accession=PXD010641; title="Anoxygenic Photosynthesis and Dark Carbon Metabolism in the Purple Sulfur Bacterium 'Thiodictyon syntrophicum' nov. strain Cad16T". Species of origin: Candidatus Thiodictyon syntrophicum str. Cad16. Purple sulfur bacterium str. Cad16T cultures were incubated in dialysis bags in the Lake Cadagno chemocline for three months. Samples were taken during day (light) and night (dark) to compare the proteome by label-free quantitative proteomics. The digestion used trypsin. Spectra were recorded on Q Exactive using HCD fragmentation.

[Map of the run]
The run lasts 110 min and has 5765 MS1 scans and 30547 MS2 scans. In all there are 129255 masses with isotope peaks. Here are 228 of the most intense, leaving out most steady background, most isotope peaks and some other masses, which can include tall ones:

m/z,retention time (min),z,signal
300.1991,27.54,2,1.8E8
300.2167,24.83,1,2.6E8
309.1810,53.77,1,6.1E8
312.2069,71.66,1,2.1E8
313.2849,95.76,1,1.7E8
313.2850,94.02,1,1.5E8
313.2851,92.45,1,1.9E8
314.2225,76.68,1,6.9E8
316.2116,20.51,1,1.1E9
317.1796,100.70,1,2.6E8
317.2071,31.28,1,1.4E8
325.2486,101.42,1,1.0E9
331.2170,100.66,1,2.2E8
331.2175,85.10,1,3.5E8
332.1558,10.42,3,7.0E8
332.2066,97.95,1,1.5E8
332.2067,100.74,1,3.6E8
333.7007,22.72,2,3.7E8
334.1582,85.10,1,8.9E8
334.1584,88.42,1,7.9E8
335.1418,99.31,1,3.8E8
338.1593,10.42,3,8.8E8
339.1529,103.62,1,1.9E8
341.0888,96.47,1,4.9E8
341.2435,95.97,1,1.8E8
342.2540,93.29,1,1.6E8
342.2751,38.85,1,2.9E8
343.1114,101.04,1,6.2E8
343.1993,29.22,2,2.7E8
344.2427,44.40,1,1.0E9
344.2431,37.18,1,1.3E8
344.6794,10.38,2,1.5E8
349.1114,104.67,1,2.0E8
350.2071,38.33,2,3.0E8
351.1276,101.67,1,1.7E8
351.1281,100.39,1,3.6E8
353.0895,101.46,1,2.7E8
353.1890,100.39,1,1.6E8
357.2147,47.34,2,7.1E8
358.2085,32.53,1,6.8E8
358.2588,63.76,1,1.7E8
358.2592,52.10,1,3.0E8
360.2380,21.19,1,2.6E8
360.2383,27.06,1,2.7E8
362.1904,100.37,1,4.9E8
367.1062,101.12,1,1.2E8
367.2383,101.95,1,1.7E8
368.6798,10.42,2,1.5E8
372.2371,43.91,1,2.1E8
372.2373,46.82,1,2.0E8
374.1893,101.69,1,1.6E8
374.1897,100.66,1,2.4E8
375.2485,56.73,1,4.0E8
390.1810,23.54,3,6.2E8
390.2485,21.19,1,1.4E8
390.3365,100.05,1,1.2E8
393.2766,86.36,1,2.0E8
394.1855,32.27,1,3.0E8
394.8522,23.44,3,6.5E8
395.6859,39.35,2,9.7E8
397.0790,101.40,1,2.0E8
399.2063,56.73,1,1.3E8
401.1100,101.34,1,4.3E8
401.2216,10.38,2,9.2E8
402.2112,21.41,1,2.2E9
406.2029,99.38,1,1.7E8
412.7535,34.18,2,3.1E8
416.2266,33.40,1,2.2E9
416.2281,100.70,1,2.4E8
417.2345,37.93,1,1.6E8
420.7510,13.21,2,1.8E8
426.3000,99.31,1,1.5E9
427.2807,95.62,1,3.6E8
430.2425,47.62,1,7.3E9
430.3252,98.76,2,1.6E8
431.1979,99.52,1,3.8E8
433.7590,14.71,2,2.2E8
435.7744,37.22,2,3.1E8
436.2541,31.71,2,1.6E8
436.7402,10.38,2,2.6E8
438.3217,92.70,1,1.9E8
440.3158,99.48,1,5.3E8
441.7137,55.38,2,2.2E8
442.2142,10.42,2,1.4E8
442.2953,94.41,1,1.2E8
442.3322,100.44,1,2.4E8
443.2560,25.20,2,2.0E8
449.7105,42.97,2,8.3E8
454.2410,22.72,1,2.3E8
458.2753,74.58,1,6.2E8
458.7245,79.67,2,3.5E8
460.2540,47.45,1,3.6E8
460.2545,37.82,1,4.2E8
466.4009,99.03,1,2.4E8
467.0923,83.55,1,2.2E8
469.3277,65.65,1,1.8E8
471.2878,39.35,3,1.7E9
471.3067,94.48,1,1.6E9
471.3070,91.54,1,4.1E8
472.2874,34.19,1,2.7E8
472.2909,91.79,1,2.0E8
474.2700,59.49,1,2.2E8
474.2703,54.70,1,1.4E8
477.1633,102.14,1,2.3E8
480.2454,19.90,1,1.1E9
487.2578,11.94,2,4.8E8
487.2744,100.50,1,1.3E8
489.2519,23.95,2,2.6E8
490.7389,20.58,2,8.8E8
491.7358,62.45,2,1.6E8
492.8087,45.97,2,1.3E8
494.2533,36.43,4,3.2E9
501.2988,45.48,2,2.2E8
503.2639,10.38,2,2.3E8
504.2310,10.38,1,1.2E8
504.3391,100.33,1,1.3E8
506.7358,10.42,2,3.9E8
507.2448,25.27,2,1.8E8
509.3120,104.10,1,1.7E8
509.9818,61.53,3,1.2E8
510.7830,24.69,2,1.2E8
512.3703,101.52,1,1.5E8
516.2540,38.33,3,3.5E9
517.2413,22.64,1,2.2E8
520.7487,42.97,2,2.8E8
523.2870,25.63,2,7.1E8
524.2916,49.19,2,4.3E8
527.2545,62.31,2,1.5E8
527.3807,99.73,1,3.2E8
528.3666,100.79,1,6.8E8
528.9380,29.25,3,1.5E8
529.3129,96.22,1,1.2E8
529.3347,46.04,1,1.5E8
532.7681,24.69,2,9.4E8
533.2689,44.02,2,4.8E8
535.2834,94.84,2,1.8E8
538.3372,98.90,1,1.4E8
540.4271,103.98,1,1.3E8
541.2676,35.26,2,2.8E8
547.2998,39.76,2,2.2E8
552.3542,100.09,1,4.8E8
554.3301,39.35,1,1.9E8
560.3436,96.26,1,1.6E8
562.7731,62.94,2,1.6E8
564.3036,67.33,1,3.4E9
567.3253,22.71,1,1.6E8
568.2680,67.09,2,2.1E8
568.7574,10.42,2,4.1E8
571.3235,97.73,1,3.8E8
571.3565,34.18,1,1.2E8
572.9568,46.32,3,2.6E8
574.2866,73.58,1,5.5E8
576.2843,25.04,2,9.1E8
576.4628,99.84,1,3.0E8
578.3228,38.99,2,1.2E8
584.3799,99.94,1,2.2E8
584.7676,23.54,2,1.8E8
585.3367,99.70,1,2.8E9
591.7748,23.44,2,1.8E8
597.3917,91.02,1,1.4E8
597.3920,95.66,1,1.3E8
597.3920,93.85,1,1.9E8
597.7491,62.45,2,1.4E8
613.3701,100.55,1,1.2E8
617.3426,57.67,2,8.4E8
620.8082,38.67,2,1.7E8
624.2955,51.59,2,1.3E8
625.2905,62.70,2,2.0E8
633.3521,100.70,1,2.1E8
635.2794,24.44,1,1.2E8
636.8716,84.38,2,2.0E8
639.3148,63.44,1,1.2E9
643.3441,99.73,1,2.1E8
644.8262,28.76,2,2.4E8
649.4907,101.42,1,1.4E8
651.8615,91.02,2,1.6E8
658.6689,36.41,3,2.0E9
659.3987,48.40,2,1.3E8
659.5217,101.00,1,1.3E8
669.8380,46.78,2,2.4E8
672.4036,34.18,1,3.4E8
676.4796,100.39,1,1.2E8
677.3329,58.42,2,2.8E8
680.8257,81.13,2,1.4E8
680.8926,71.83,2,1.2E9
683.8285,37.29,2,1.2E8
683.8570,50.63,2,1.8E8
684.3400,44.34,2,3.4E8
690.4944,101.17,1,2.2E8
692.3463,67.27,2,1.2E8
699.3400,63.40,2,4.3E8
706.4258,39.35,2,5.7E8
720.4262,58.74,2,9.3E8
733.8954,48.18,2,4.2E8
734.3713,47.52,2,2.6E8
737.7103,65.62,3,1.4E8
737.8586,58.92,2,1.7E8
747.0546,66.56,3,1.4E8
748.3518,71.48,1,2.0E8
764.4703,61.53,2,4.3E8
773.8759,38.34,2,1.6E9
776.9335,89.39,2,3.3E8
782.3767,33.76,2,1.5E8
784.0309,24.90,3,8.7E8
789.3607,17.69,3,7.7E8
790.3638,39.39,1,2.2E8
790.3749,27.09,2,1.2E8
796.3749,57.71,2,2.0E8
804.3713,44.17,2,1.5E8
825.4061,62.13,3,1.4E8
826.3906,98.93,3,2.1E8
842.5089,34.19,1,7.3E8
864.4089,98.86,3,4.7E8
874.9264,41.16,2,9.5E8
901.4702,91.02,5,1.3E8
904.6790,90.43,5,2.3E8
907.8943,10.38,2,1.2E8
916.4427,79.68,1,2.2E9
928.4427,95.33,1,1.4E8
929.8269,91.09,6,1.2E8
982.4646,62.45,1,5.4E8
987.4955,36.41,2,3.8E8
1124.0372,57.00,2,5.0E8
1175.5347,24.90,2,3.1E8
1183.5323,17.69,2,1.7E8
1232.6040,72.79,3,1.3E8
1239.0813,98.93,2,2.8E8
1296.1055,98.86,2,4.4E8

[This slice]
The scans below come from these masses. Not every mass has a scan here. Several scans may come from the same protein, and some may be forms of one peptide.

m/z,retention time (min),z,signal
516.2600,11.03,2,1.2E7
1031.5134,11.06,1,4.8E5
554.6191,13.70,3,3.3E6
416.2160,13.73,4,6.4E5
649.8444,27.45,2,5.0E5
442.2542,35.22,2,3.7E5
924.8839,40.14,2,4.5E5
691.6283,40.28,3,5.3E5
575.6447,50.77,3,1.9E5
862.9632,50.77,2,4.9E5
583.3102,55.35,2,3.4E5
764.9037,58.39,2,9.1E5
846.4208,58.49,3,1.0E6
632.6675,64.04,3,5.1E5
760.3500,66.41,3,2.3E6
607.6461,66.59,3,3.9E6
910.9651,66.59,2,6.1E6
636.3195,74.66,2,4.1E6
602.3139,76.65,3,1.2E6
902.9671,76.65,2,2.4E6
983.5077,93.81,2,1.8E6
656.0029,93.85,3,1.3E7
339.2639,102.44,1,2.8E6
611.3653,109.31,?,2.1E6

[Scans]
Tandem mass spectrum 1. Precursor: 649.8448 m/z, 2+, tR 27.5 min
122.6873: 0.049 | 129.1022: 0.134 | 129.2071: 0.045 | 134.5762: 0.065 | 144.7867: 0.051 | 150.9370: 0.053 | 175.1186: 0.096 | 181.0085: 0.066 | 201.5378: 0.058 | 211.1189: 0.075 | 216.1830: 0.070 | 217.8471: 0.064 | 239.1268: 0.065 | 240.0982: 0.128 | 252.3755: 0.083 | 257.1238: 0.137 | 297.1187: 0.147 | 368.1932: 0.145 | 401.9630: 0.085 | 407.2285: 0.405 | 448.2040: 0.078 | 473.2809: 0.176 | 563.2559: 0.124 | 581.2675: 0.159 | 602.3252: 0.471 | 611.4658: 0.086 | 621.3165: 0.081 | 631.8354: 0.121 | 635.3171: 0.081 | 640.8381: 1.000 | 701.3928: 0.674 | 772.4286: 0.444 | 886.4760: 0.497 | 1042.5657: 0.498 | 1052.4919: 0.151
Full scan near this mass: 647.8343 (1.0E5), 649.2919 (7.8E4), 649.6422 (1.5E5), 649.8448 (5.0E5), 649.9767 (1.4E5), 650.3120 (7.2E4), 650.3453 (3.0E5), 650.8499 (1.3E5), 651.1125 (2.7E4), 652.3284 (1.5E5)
Candidate: QQGVNAVEVAQR
ID confidence: 99%
Alternative assignments: nothing close
Protein: Multidrug transporter AcrB (THSYN_02230, A0A2K8U2T1, Candidatus Thiodictyon)
Assignments: y1 175.12 | y4 473.28 | y5 602.33 | y6 701.39 | y7 772.43 | y8 886.48 | y10 1042.57 | b2 257.12 | b2-17 240.10 | b3-17 297.12 | b6-17 581.27 | precursor-18(2+) 640.84

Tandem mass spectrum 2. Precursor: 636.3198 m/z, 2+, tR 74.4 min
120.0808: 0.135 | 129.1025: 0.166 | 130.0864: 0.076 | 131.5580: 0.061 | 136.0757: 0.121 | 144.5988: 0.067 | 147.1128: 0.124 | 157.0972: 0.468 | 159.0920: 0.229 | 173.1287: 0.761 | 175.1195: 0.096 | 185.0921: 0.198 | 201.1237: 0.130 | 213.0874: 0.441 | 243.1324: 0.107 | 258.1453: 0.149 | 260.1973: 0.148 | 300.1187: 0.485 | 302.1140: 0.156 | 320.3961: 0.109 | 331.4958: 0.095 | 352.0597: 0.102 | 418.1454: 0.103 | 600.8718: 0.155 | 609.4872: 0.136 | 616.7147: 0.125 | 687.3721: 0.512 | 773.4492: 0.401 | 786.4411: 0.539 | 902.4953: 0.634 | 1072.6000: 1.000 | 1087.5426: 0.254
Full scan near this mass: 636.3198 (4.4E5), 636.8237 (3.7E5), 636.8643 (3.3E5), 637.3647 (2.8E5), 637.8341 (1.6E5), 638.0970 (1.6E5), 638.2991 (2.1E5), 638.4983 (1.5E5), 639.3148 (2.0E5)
Candidate: SPDWVYTYLK
ID confidence: 99%
Alternative assignments: nothing close
Protein: Cytochrome c1 (THSYN_11670, A0A2K8U7I6, Candidatus Thiodictyon)
Assignments: y1 147.11 | y2 260.20 | y5 687.37 | y6 786.44 | y8 1087.54 | b2 185.09 | b3 300.12 | y1-18 129.10 | y1-17 130.09 | a2 157.10 | immonium Y 136.08 | immonium W 159.09
Probable second peptide in the scan: TVGIEISDLGIR (2+), giving y1 175.12 | b2 201.12 | b3 258.15 | y7 773.45 | y8 902.50 | y10 1072.60

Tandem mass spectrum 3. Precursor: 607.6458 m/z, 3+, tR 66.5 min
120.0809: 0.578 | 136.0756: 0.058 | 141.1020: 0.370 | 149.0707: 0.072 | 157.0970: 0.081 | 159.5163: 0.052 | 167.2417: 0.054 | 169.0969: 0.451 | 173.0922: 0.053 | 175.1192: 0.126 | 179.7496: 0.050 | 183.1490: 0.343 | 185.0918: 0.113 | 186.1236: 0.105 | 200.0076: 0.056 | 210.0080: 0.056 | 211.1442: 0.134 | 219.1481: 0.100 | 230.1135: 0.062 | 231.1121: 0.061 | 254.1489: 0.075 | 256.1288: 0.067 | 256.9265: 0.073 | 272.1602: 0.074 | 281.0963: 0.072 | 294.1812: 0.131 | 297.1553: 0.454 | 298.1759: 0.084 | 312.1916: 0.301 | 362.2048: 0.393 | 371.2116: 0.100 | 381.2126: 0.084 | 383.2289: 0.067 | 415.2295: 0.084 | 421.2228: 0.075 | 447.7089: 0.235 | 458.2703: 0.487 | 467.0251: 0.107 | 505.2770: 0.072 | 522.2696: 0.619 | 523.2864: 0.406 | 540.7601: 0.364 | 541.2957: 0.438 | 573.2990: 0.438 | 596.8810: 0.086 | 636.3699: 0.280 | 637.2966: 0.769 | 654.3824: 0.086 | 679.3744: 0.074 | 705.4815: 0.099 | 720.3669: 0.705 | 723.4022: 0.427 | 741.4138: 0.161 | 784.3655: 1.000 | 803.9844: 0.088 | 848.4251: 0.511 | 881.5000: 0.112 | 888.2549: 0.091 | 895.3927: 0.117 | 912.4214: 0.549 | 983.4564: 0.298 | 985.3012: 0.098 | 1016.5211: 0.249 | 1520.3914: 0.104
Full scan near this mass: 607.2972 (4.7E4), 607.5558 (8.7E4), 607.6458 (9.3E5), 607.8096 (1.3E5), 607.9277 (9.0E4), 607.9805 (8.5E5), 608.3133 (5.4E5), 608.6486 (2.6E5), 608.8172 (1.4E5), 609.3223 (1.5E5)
Candidate: PLTAGTLSPAQFDTM[Oxidation]VR
ID confidence: 99%
Alternative assignments: nothing close
Protein: Cytochrome c1 (THSYN_11670, A0A2K8U7I6, Candidatus Thiodictyon)
Assignments: y1 175.12 | y3 421.22 | y4 522.27 | y5 637.30 | y6 784.37 | y7 912.42 | y8 983.46 | y9(2+) 540.76 | b2 211.14 | b3 312.19 | b4 383.23 | b6 541.30 | b7 654.38 | b8 741.41 | y4-64 458.27 | y5-64 573.30 | y6-64 720.37 | y7-64 848.43 | y7-17 895.39 | y7-18(2+) 447.71 | y9-64 1016.52 | b3-18 294.18 | b6-18 523.29 | b7-18 636.37 | b8-18 723.40 | a2 183.15 | internal PA-28 141.10 | internal SP-28 157.10 | internal PA 169.10 | internal TA 173.09 | internal SP 185.09 | internal TAG 230.11 | internal GTL-18 254.15 | internal SPA 256.13 | internal GTL 272.16 | internal PAQ 297.16 | internal LSP 298.18 | immonium F 120.08

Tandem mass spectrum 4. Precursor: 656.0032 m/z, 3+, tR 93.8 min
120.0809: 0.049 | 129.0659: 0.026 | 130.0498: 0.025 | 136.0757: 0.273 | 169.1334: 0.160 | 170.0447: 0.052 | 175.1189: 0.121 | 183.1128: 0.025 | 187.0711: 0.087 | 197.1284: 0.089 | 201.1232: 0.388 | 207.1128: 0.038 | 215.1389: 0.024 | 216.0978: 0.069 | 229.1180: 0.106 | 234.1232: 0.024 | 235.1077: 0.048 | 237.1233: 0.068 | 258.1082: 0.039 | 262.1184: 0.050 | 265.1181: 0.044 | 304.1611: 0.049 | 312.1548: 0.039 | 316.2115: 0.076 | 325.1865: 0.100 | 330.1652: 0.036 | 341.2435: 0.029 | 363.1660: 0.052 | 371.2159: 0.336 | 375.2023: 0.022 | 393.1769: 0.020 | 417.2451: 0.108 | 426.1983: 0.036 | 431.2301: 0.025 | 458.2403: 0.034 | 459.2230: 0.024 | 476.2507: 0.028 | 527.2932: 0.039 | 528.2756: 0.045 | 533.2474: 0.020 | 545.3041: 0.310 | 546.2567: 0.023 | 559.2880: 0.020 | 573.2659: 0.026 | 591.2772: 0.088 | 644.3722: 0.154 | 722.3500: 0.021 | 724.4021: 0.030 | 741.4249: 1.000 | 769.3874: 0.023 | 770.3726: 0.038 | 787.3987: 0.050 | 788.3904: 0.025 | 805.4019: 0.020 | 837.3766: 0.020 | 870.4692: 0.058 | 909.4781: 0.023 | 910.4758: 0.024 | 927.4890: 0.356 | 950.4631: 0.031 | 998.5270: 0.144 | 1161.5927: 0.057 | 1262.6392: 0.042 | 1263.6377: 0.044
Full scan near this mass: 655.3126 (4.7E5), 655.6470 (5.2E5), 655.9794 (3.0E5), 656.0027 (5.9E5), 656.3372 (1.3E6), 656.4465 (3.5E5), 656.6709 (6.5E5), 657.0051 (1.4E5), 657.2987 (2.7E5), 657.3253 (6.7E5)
Candidate: DLTNFLTYAGEPVQLER
ID confidence: 99%
Alternative assignments: nothing close
Protein: Cytochrome c1 (THSYN_11670, A0A2K8U7I6, Candidatus Thiodictyon)
Assignments: y1 175.12 | y2 304.16 | y3 417.25 | y4 545.30 | y5 644.37 | y6 741.42 | y6(2+) 371.22 | y7 870.47 | y8 927.49 | y9 998.53 | y10 1161.59 | y11 1262.64 | b2 229.12 | b3 330.17 | b5 591.28 | b7 805.40 | y4-18 527.29 | y4-17 528.28 | y6-17 724.40 | y8-18 909.48 | b3-18 312.15 | b4-18 426.20 | b5-18 573.27 | b7-18 787.40 | b8-18 950.46 | a2 201.12 | internal AG 129.07 | internal PV-28 169.13 | internal GE 187.07 | internal PV 197.13 | internal YA-28 207.11 | internal LT 215.14 | internal TN 216.10 | internal NF-28 234.12 | internal YA 235.11 | internal TY-28 237.12 | internal AGE 258.11 | internal NF 262.12 | internal TY 265.12 | internal PVQ 325.19 | internal TNF 363.17 | internal NFL 375.20 | internal TYAG 393.18 | internal LTNF 476.25 | immonium F 120.08 | immonium Y 136.08 | y8-18 13C 910.48 | y11 13C 1263.64

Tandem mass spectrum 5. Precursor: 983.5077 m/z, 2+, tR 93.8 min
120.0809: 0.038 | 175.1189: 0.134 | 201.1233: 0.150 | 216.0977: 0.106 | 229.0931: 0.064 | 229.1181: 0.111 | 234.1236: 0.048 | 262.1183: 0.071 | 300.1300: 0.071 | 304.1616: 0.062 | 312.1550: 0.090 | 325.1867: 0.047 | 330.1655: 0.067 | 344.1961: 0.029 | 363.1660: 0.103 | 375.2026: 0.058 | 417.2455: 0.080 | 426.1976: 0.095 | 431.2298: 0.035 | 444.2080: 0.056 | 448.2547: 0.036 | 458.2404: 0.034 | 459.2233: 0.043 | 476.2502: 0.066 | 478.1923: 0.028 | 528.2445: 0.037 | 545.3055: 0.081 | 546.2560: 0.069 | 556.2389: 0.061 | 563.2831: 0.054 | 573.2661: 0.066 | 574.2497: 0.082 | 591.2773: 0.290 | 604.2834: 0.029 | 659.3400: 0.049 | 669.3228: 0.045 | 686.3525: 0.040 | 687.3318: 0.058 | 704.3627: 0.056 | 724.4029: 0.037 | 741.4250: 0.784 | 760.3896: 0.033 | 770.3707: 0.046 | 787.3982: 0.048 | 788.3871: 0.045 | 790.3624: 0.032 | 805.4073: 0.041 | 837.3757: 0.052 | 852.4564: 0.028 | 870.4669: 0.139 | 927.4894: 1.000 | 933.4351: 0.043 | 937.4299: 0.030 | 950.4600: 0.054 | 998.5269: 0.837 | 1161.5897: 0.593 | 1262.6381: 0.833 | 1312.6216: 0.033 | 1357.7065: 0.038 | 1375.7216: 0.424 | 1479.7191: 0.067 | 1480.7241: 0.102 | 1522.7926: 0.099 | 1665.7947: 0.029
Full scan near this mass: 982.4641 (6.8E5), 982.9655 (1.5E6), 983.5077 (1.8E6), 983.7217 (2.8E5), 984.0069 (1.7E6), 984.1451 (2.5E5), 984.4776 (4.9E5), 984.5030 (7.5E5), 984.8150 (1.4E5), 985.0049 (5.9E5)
Same neutral mass as scan 4, at another charge and at about the same time. Shared peaks include that scan's y3, y4, y6, y7, y8, y9, y10 and y11.
Candidate: DLTNFLTYAGEPVQLER
ID confidence: 90%
Alternative assignments: nothing close
Protein: Cytochrome c1 (THSYN_11670, A0A2K8U7I6, Candidatus Thiodictyon)
Assignments: y1 175.12 | y2 304.16 | y3 417.25 | y4 545.31 | y6 741.43 | y7 870.47 | y8 927.49 | y9 998.53 | y10 1161.59 | y11 1262.64 | y12 1375.72 | y13 1522.79 | b2 229.12 | b3 330.17 | b4 444.21 | b5 591.28 | b6 704.36 | b7 805.41 | y6-17 724.40 | y7-18 852.46 | y12-18 1357.71 | b3-18 312.16 | b4-18 426.20 | b5-18 573.27 | b5-17 574.25 | b6-18 686.35 | b6-17 687.33 | b7-18 787.40 | b7-17 788.39 | b8-18 950.46 | a2 201.12 | a5 563.28 | internal TN 216.10 | internal NF-28 234.12 | internal NF 262.12 | internal PVQ 325.19 | internal TNF 363.17 | internal NFL 375.20 | internal LTNF 476.25 | immonium F 120.08

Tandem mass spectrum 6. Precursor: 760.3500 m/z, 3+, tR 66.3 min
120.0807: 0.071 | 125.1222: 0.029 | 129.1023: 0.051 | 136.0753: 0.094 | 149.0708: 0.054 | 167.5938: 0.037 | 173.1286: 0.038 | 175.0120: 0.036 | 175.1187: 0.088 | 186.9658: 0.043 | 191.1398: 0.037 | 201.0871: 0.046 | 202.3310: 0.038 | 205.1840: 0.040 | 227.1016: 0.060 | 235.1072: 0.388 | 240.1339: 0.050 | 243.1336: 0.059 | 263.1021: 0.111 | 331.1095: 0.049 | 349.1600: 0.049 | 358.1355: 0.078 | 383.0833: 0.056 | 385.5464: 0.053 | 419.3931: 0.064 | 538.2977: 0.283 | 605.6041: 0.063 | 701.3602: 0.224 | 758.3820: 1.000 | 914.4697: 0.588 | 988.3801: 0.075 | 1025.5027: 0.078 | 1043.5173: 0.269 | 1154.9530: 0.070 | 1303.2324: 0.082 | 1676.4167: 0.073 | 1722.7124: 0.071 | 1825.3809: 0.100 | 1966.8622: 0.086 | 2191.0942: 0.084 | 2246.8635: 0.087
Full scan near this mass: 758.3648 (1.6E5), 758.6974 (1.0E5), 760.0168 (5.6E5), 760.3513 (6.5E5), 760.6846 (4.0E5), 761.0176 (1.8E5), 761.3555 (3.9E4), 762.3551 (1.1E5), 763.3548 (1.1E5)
Candidate: unassigned

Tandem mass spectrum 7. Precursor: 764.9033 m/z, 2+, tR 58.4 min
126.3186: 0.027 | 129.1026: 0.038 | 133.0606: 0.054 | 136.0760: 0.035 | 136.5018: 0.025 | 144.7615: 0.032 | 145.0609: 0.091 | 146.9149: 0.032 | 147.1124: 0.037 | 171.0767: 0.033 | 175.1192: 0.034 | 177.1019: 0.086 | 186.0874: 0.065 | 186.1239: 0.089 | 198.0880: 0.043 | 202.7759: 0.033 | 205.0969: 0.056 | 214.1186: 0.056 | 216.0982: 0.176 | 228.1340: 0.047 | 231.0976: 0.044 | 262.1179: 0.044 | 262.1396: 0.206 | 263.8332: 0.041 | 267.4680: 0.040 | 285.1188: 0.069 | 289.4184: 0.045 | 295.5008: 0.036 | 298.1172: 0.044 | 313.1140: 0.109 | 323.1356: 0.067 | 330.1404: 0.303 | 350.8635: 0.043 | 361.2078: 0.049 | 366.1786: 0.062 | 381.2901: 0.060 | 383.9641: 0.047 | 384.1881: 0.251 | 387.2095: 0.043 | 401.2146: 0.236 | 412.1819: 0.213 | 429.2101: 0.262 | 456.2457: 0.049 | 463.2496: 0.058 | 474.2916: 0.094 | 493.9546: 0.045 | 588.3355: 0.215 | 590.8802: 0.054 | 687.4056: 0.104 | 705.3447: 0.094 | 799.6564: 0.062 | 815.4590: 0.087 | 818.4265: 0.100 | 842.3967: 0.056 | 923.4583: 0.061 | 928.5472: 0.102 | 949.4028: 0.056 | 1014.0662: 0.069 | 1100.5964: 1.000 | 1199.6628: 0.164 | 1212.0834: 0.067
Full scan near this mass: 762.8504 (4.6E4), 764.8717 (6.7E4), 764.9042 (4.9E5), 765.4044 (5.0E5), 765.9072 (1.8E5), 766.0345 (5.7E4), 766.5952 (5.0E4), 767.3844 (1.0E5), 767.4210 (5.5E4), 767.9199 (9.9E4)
Candidate: SGANVGDIQVNLVDK
ID confidence: 99%
Alternative assignments: nothing close
Protein: Multidrug transporter AcrB (THSYN_02230, A0A2K8U2T1, Candidatus Thiodictyon)
Assignments: y1 147.11 | y2 262.14 | y3 361.21 | y4 474.29 | y5 588.34 | y6 687.41 | y7 815.46 | y8 928.55 | y10 1100.60 | y11 1199.66 | b2 145.06 | b3 216.10 | b4 330.14 | b5 429.21 | b9 842.40 | y1-18 129.10 | b3-18 198.09 | b4-17 313.11 | b5-17 412.18 | b10-18 923.46 | a5 401.21 | internal AN 186.09 | internal NV-28 186.12 | internal NV 214.12 | internal QV 228.13 | internal DIQV 456.25

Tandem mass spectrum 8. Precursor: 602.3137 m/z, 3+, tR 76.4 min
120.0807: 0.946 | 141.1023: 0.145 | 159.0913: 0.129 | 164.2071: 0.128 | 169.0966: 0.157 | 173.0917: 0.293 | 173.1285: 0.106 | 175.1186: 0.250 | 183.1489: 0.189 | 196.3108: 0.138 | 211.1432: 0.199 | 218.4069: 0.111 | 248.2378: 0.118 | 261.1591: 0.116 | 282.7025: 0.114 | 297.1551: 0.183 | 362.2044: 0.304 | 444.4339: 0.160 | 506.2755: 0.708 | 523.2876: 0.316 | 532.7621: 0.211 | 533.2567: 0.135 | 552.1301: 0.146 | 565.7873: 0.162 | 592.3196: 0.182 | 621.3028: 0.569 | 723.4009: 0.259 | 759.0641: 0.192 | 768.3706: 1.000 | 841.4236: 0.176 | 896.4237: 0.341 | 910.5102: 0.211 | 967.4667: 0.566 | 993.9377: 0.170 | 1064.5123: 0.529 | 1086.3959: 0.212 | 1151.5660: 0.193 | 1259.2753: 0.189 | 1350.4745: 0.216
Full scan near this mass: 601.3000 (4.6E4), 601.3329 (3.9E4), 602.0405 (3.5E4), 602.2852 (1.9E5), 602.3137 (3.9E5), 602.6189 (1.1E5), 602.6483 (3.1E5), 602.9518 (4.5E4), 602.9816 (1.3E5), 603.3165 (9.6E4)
Against scan 3, the neutral mass is about 16.00 Da lighter. Shared peaks include scan 3's b2 and y1. Shifted by that mass: scan 3's y4 to 506.28, y5 to 621.30, y6 to 768.37, y7 to 896.42, y8 to 967.47.
Candidate: PLTAGTLSPAQFDTMVR
ID confidence: 99%
Alternative assignments: nothing close
Protein: Cytochrome c1 (THSYN_11670, A0A2K8U7I6, Candidatus Thiodictyon)
Assignments: y1 175.12 | y4 506.28 | y5 621.30 | y6 768.37 | y7 896.42 | y8 967.47 | y9 1064.51 | y9(2+) 532.76 | b2 211.14 | b6-18 523.29 | b8-18 723.40 | a2 183.15 | internal PA-28 141.10 | internal PA 169.10 | internal TA 173.09 | internal PAQ 297.16 | immonium F 120.08

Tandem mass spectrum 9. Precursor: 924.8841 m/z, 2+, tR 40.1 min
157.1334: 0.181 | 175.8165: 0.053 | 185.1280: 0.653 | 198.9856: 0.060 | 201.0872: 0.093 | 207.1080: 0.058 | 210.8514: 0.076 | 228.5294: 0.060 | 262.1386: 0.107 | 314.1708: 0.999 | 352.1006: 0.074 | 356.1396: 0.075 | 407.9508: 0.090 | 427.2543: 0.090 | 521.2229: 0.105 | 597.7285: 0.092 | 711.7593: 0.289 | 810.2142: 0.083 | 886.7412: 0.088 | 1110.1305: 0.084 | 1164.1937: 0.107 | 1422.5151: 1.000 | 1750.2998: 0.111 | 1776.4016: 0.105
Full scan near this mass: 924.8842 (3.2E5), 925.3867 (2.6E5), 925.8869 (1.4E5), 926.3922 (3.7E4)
Candidate: IAELPDEDQSDDGSDDK
ID confidence: 90%
Alternative assignments: nothing close
Protein: Probable periplasmic serine endoprotease DegP-like (THSYN_08340, A0A2K8U5X5, Candidatus Thiodictyon)
Assignments: y2 262.14 | y5 521.22 | y13 1422.52 | y13(2+) 711.76 | b2 185.13 | b3 314.17 | b4 427.25 | a2 157.13 | internal AE 201.09

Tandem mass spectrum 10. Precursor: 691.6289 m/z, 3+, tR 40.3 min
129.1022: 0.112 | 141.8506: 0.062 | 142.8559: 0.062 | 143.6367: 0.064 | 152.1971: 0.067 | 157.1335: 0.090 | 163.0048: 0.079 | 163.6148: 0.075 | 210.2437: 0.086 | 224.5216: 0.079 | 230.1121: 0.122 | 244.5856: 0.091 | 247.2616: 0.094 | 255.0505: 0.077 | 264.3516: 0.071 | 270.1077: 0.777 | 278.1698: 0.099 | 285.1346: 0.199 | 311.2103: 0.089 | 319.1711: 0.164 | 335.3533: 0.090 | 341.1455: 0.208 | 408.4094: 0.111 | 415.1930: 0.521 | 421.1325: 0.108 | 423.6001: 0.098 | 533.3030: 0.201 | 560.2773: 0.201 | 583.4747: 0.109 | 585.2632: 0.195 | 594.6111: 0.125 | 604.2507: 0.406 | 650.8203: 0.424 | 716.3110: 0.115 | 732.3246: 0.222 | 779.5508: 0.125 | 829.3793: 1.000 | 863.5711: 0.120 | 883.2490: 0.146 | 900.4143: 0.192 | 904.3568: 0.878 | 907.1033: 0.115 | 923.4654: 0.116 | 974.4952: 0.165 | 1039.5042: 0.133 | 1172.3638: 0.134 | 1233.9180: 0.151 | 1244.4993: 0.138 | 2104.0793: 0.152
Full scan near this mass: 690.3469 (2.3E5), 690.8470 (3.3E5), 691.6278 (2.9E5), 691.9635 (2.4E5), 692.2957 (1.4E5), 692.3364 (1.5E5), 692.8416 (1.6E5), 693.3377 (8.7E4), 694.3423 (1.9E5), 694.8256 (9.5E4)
Candidate: HFFGDQGDPGDAPGDAEQGR
ID confidence: 90%
Alternative assignments: nothing close
Protein: Probable periplasmic serine endoprotease DegP-like (THSYN_08340, A0A2K8U5X5, Candidatus Thiodictyon)
Assignments: y5 560.28 | y8 829.38 | y8(2+) 415.19 | y9 900.41 | y12(2+) 585.26 | b2 285.13 | b5 604.25 | b8 904.36 | b12 1244.50 | internal GDP 270.11 | internal PGDA 341.15

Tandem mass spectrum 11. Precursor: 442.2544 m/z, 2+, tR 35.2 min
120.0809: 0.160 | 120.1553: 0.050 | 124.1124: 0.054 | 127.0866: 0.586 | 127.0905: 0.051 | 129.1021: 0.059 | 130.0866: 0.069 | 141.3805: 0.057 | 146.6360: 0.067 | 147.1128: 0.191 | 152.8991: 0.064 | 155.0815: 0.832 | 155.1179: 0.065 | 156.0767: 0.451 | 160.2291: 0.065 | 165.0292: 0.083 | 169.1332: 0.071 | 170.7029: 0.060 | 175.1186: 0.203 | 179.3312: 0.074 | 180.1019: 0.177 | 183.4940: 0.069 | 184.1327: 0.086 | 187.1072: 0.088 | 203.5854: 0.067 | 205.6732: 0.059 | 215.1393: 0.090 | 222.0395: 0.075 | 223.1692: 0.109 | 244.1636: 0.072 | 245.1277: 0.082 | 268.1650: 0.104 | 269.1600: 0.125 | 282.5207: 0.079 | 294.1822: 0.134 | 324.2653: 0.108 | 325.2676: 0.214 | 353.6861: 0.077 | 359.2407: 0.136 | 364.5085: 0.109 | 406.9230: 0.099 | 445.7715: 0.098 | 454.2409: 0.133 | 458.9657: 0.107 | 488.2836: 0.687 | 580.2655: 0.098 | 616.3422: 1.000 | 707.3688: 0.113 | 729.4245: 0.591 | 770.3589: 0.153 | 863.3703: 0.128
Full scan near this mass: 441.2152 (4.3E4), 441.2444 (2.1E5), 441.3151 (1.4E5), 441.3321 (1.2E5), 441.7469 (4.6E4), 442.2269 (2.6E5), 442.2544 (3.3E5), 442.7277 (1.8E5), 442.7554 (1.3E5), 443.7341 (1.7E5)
Candidate: GPLQEIAR
ID confidence: 99%
Alternative assignments: nothing close
Protein: Multidrug transporter AcrB (THSYN_02230, A0A2K8U2T1, Candidatus Thiodictyon)
Assignments: y1 175.12 | y3 359.24 | y4 488.28 | y5 616.34 | y6 729.42 | b2 155.08 | b3 268.17 | a2 127.09

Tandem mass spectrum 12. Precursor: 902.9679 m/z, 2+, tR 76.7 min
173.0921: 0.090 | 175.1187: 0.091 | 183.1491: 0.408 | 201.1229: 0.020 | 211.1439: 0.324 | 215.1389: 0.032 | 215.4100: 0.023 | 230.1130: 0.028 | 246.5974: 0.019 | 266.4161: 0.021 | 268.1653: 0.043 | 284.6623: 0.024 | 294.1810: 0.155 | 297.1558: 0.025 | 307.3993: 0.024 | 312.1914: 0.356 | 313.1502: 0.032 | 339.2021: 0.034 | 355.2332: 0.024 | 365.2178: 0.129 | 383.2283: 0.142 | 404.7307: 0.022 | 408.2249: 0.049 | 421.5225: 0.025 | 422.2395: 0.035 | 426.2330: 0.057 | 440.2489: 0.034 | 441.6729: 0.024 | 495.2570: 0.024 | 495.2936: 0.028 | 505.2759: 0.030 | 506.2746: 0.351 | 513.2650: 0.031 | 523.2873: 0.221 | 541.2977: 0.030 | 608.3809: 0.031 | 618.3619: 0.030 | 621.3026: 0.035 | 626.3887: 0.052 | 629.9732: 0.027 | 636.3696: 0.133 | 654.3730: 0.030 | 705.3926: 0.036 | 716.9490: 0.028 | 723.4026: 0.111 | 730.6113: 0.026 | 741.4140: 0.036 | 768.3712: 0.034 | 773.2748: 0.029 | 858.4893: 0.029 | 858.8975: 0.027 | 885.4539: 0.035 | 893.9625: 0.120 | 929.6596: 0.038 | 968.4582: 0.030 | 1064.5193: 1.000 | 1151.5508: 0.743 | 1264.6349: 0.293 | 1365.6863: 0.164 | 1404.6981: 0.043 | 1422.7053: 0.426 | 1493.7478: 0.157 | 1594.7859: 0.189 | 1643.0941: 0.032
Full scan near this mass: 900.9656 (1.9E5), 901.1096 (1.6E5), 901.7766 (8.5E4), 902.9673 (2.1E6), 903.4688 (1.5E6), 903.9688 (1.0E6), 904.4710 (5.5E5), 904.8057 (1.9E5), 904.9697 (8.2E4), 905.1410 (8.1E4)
Same neutral mass as scan 8, in a different charge state and at about the same time. Recurring here: that scan's b2, y1, y4, y5, y6 and y9.
Candidate: PLTAGTLSPAQFDTMVR
ID confidence: 99%
Alternative assignments: nothing close
Protein: Cytochrome c1 (THSYN_11670, A0A2K8U7I6, Candidatus Thiodictyon)
Assignments: y1 175.12 | y4 506.27 | y5 621.30 | y6 768.37 | y9 1064.52 | y10 1151.55 | y11 1264.63 | y12 1365.69 | y13 1422.71 | y14 1493.75 | y15 1594.79 | b2 211.14 | b3 312.19 | b4 383.23 | b5 440.25 | b6 541.30 | b8 741.41 | y13-18 1404.70 | b3-18 294.18 | b4-18 365.22 | b5-18 422.24 | b6-18 523.29 | b7-18 636.37 | b8-18 723.40 | a2 183.15 | a4 355.23 | precursor-18(2+) 893.96 | internal TA 173.09 | internal LS 201.12 | internal LT 215.14 | internal TAG 230.11 | internal PAQ 297.16

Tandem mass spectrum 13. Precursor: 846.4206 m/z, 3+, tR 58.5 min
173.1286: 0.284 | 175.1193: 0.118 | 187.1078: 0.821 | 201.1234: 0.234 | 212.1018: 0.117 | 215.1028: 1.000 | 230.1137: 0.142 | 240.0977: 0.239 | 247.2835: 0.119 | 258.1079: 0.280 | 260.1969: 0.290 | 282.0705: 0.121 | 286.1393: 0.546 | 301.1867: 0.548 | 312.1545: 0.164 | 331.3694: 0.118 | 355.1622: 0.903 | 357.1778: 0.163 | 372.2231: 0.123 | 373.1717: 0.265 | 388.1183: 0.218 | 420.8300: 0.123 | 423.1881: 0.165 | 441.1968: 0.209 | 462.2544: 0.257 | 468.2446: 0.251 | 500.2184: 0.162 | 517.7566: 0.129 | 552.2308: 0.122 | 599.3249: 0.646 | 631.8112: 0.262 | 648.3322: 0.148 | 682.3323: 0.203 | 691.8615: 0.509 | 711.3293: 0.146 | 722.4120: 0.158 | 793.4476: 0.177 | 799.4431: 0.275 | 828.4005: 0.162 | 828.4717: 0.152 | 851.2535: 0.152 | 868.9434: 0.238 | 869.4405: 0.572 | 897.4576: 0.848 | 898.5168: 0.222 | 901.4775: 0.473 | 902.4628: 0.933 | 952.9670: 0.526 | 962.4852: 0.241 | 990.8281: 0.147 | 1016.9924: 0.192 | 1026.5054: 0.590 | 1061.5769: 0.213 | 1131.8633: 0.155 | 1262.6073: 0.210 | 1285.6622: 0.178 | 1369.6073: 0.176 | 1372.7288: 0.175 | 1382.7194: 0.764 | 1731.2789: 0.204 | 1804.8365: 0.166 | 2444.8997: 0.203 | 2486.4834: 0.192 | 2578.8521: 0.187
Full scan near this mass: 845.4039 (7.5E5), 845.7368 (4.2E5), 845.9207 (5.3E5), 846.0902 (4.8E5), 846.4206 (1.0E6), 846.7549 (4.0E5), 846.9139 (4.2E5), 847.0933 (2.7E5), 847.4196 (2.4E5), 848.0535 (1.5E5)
Candidate: DVASIEQGPEQPHSYVSIGGGPGVR with an M+1 precursor
ID confidence: 95%
Alternative assignments: nothing close
Protein: Multidrug transporter AcrB (THSYN_02230, A0A2K8U2T1, Candidatus Thiodictyon)
Assignments: y1 175.12 | y7 599.32 | y9 799.44 | y10 898.52 | y11 1061.58 | y13 1285.66 | y14 1382.72 | y14(2+) 691.86 | y17(2+) 868.94 | y18(2+) 897.46 | b2 215.10 | b3 286.14 | b4 373.17 | b20(2+) 1026.51 | y19-17(2+) 952.97 | y20-18(2+) 1016.99 | b4-18 355.16 | b5-18 468.24 | a2 187.11 | internal SI-28 173.13 | internal SI 201.12 | internal GGP 212.10 | internal EQ-28 230.11 | internal EQ-18 240.10 | internal EQ 258.11 | y17(2+) 13C 869.44

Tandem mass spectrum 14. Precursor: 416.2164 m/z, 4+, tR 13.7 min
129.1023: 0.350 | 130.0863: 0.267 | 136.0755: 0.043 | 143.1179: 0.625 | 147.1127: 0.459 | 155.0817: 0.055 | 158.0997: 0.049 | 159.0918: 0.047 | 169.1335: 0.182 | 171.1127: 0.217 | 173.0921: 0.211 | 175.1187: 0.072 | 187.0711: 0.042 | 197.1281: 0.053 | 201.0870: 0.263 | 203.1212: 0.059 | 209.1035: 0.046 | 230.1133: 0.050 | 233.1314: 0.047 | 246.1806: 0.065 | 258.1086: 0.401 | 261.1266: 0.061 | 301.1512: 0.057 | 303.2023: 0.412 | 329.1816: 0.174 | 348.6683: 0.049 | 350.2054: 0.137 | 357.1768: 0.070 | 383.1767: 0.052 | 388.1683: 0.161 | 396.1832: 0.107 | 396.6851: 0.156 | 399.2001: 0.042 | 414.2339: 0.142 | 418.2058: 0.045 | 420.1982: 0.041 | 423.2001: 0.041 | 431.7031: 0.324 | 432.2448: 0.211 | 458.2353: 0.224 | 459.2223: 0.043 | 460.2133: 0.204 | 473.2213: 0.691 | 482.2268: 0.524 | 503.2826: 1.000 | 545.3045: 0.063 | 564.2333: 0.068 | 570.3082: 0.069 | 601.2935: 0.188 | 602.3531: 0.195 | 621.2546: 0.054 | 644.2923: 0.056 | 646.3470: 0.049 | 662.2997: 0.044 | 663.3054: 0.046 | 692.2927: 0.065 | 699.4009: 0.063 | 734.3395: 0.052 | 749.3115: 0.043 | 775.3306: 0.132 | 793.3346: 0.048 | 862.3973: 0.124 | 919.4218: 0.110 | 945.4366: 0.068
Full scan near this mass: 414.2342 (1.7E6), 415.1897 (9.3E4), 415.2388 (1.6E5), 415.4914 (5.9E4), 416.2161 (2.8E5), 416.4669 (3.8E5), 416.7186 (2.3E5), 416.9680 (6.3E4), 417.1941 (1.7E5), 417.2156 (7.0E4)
Candidate: AVMSHHAGATPVAEGVK
ID confidence: 99%
Alternative assignments: nothing close
Protein: Cytochrome c1 (THSYN_11670, A0A2K8U7I6, Candidatus Thiodictyon)
Assignments: y1 147.11 | y2 246.18 | y3 303.20 | y4 432.24 | y5 503.28 | y6 602.35 | y7 699.40 | y7(2+) 350.21 | b2 171.11 | b6 663.31 | b7 734.34 | b8(2+) 396.18 | b9 862.40 | b9(2+) 431.70 | b10(2+) 482.23 | y1-18 129.10 | y1-17 130.09 | y4-18 414.23 | b10-18 945.44 | b10-18(2+) 473.22 | a2 143.12 | internal AT-18 155.08 | internal PV-28 169.13 | internal AT 173.09 | internal EG 187.07 | internal PV 197.13 | internal AE 201.09 | internal HA 209.10 | internal GAT 230.11 | internal AEG 258.11 | internal AGAT 301.15 | internal VAEG 357.18

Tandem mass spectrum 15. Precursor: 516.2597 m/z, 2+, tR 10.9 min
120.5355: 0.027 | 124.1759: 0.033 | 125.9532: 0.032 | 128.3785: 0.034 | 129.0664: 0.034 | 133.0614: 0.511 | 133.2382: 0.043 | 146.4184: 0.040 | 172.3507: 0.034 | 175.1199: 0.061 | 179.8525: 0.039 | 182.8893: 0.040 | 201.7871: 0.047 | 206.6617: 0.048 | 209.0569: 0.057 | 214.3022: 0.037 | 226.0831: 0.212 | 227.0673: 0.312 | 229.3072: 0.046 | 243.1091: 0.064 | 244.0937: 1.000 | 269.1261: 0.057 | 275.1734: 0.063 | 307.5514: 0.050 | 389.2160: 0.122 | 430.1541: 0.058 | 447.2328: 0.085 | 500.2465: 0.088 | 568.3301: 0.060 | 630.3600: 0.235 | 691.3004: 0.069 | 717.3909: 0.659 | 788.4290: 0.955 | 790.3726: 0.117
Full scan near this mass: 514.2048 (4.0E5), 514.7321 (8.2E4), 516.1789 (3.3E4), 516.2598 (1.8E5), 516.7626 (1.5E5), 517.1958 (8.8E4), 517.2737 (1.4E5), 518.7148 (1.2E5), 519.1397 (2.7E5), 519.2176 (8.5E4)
Candidate: DQASLQNGAK
ID confidence: 99%
Alternative assignments: nothing close
Protein: Cytochrome c1 (THSYN_11670, A0A2K8U7I6, Candidatus Thiodictyon)
Assignments: y3 275.17 | y4 389.22 | y6 630.36 | y7 717.39 | y8 788.43 | b2 244.09 | y5-17 500.25 | b2-18 226.08 | b2-17 227.07 | internal GA 129.07 | internal QN 243.11

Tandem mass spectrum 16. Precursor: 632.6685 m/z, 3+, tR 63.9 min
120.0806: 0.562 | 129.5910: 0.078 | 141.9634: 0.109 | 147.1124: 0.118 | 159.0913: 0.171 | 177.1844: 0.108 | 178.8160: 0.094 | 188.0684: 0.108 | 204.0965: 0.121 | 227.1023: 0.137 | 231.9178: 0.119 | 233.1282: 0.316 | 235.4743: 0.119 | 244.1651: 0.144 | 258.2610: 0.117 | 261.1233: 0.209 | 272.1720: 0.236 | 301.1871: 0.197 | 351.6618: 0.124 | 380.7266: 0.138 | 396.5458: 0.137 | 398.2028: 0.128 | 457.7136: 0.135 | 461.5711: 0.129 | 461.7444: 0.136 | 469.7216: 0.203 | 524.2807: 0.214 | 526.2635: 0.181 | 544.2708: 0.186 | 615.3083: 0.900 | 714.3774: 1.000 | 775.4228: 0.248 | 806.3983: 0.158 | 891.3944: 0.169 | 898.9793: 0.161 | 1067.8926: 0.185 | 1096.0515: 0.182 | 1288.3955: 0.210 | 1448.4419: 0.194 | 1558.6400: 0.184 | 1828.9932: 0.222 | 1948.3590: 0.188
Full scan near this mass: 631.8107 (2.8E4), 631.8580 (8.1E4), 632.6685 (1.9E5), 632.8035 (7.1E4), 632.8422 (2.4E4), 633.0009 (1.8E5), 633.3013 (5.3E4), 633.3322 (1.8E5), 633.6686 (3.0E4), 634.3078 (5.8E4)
Candidate: TTHALPEFTALVAENGPK
ID confidence: 90%
Alternative assignments: nothing close
Protein: Probable periplasmic serine endoprotease DegP-like (THSYN_08340, A0A2K8U5X5, Candidatus Thiodictyon)
Assignments: y1 147.11 | y2 244.17 | y3 301.19 | y5 544.27 | y6 615.31 | y7 714.38 | b5 524.28 | y4-17 398.20 | y5-18 526.26 | internal PE 227.10 | immonium F 120.08

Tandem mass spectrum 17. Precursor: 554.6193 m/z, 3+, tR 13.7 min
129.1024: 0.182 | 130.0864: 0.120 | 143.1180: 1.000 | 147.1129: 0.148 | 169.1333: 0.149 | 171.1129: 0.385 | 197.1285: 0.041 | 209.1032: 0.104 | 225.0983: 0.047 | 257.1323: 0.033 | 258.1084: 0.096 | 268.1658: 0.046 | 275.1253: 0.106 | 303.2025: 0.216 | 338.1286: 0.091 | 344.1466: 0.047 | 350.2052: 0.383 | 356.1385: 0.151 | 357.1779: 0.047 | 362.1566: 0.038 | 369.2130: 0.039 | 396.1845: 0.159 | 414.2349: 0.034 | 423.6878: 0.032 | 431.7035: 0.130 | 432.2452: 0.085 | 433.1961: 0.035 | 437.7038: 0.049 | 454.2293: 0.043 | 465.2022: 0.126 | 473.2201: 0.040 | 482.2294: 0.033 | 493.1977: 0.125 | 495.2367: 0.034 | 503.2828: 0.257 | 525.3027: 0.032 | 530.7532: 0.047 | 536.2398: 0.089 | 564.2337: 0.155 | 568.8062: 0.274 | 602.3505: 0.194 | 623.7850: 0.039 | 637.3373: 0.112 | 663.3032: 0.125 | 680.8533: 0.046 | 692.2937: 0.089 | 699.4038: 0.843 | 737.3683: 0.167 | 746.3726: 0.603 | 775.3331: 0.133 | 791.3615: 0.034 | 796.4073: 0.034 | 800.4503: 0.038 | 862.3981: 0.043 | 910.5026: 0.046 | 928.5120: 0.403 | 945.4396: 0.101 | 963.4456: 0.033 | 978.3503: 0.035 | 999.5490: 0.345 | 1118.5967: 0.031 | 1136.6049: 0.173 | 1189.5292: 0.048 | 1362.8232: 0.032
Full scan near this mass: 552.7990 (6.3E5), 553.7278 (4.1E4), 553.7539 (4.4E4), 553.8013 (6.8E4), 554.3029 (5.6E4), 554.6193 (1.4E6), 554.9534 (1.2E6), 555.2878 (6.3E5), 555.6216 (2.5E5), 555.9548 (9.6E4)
Same neutral mass as scan 14, at another charge and at about the same time. Recurring here: scan 14's b10(2+), y1, y3, y4, y5, y6, y7 and y7(2+).
Candidate: AVMSHHAGATPVAEGVK
ID confidence: 99%
Alternative assignments: nothing close
Protein: Cytochrome c1 (THSYN_11670, A0A2K8U7I6, Candidatus Thiodictyon)
Assignments: y1 147.11 | y3 303.20 | y4 432.25 | y5 503.28 | y6 602.35 | y7 699.40 | y7(2+) 350.21 | y8 800.45 | y10 928.51 | y11 999.55 | y12 1136.60 | y12(2+) 568.81 | y13(2+) 637.34 | y14(2+) 680.85 | y15(2+) 746.37 | b2 171.11 | b6 663.30 | b8 791.36 | b8(2+) 396.18 | b9 862.40 | b9(2+) 431.70 | b10 963.45 | b10(2+) 482.23 | b11(2+) 530.75 | y1-18 129.10 | y1-17 130.09 | y4-18 414.23 | y10-18 910.50 | y12-18 1118.60 | y15-18(2+) 737.37 | b10-18 945.44 | b10-18(2+) 473.22 | a2 143.12 | internal PV-28 169.13 | internal PV 197.13 | internal HA 209.10 | internal SH 225.10 | internal AEG 258.11 | internal PVA 268.17 | internal HH 275.13 | internal MSH-18 338.13 | internal SHH-18 344.15 | internal MSH 356.14 | internal VAEG 357.18 | internal SHH 362.16 | internal ATPV 369.21 | internal SHHA 433.20 | internal PVAEG 454.23 | internal MSHH 493.20

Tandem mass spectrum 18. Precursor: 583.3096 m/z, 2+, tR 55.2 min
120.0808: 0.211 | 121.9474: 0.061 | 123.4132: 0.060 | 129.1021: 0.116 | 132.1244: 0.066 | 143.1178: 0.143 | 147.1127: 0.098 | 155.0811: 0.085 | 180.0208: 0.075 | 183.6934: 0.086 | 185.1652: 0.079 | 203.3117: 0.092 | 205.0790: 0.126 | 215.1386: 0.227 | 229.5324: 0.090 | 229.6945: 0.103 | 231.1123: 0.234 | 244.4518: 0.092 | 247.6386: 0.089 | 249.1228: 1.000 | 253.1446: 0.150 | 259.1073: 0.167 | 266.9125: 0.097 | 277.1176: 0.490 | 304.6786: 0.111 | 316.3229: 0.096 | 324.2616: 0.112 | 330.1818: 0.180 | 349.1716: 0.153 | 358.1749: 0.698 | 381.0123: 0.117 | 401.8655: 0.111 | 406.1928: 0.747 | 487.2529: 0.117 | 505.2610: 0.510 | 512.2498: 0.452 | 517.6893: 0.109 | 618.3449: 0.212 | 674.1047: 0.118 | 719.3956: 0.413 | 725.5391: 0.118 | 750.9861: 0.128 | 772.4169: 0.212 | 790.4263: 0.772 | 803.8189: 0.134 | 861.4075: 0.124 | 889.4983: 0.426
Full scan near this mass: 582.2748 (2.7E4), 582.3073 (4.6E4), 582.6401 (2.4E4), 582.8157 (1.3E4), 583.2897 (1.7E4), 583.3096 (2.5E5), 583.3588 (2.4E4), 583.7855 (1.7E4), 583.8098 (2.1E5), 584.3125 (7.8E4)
Candidate: EFVATLVGSDK
ID confidence: 99%
Alternative assignments: nothing close
Protein: Probable periplasmic serine endoprotease DegP-like (THSYN_08340, A0A2K8U5X5, Candidatus Thiodictyon)
Assignments: y1 147.11 | y3 349.17 | y4 406.19 | y5 505.26 | y6 618.34 | y7 719.40 | y8 790.43 | y9 889.50 | b2 277.12 | y1-18 129.10 | y5-18 487.25 | y8-18 772.42 | b2-18 259.11 | b3-18 358.17 | a2 249.12 | internal TL 215.14 | immonium F 120.08

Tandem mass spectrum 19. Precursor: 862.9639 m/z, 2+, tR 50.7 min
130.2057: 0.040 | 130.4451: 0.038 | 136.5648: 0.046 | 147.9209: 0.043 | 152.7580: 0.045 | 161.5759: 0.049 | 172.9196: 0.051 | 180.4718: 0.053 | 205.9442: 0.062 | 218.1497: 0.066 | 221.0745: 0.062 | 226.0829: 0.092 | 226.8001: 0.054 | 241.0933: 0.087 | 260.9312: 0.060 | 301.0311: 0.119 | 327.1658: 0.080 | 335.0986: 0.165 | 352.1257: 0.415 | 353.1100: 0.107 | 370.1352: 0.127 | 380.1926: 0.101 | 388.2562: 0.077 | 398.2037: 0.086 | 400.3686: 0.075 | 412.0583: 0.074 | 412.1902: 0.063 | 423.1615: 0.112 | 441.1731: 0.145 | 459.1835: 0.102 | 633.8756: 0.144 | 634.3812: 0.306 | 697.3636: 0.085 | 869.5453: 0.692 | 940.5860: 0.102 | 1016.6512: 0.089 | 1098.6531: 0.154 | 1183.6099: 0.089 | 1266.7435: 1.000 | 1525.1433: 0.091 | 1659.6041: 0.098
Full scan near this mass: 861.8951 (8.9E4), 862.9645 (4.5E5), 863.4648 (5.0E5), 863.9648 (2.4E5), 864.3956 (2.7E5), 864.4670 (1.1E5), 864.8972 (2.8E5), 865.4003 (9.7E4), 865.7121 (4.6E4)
Candidate: ENGSAPAGTAPAVTIAVAK
ID confidence: 90%
Alternative assignments: nothing close
Protein: Multidrug transporter AcrB (THSYN_02230, A0A2K8U2T1, Candidatus Thiodictyon)
Assignments: y2 218.15 | y4 388.26 | y9 869.55 | y10 940.59 | y12 1098.65 | y14 1266.74 | y14(2+) 633.88 | b5 459.18 | b2-18 226.08 | b4-18 370.14 | b5-18 441.17 | internal SAPA 327.17 | internal PAGTA 398.20

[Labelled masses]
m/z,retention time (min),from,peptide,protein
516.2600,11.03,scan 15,DQASLQNGAK,Cytochrome c1 (A0A2K8U7I6)
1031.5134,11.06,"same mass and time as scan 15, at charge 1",DQASLQNGAK,Cytochrome c1 (A0A2K8U7I6)
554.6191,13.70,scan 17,AVMSHHAGATPVAEGVK,Cytochrome c1 (A0A2K8U7I6)
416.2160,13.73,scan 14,AVMSHHAGATPVAEGVK,Cytochrome c1 (A0A2K8U7I6)
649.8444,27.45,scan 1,QQGVNAVEVAQR,Multidrug transporter AcrB (A0A2K8U2T1)
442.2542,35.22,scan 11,GPLQEIAR,Multidrug transporter AcrB (A0A2K8U2T1)
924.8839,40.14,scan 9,IAELPDEDQSDDGSDDK,Probable periplasmic serine endoprotease DegP-like (A0A2K8U5X5)
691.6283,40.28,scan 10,HFFGDQGDPGDAPGDAEQGR,Probable periplasmic serine endoprotease DegP-like (A0A2K8U5X5)
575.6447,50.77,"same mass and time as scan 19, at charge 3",ENGSAPAGTAPAVTIAVAK,Multidrug transporter AcrB (A0A2K8U2T1)
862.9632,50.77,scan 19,ENGSAPAGTAPAVTIAVAK,Multidrug transporter AcrB (A0A2K8U2T1)
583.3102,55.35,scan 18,EFVATLVGSDK,Probable periplasmic serine endoprotease DegP-like (A0A2K8U5X5)
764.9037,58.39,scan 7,SGANVGDIQVNLVDK,Multidrug transporter AcrB (A0A2K8U2T1)
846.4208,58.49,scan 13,DVASIEQGPEQPHSYVSIGGGPGVR with an M+1 precursor,Multidrug transporter AcrB (A0A2K8U2T1)
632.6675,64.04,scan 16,TTHALPEFTALVAENGPK,Probable periplasmic serine endoprotease DegP-like (A0A2K8U5X5)
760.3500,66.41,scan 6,unknown,-
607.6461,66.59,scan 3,PLTAGTLSPAQFDTM[Oxidation]VR,Cytochrome c1 (A0A2K8U7I6)
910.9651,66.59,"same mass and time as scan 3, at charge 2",PLTAGTLSPAQFDTM[Oxidation]VR,Cytochrome c1 (A0A2K8U7I6)
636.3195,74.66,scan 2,SPDWVYTYLK,Cytochrome c1 (A0A2K8U7I6)
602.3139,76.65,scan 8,PLTAGTLSPAQFDTMVR,Cytochrome c1 (A0A2K8U7I6)
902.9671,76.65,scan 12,PLTAGTLSPAQFDTMVR,Cytochrome c1 (A0A2K8U7I6)
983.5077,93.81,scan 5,DLTNFLTYAGEPVQLER,Cytochrome c1 (A0A2K8U7I6)
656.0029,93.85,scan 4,DLTNFLTYAGEPVQLER,Cytochrome c1 (A0A2K8U7I6)
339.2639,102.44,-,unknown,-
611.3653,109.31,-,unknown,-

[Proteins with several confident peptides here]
- Scans 1, 7, 11, 13 and 19: 5 peptides of Multidrug transporter AcrB (THSYN_02230, A0A2K8U2T1, Candidatus Thiodictyon). These scans cover residues 267-322, 670-684 and 700-707 of its 1096 residues.
- Scans 2, 3, 4, 5, 8, 12, 14, 15 and 17: 5 peptides of Cytochrome c1 (THSYN_11670, A0A2K8U7I6, Candidatus Thiodictyon). These scans cover residues 34-43, 117-126 and 161-211 of its 241 residues.
- Scans 9, 10, 16 and 18: 4 peptides of Probable periplasmic serine endoprotease DegP-like (THSYN_08340, A0A2K8U5X5, Candidatus Thiodictyon). These scans cover residues 25-42, 78-97, 133-143 and 363-379 of its 481 residues.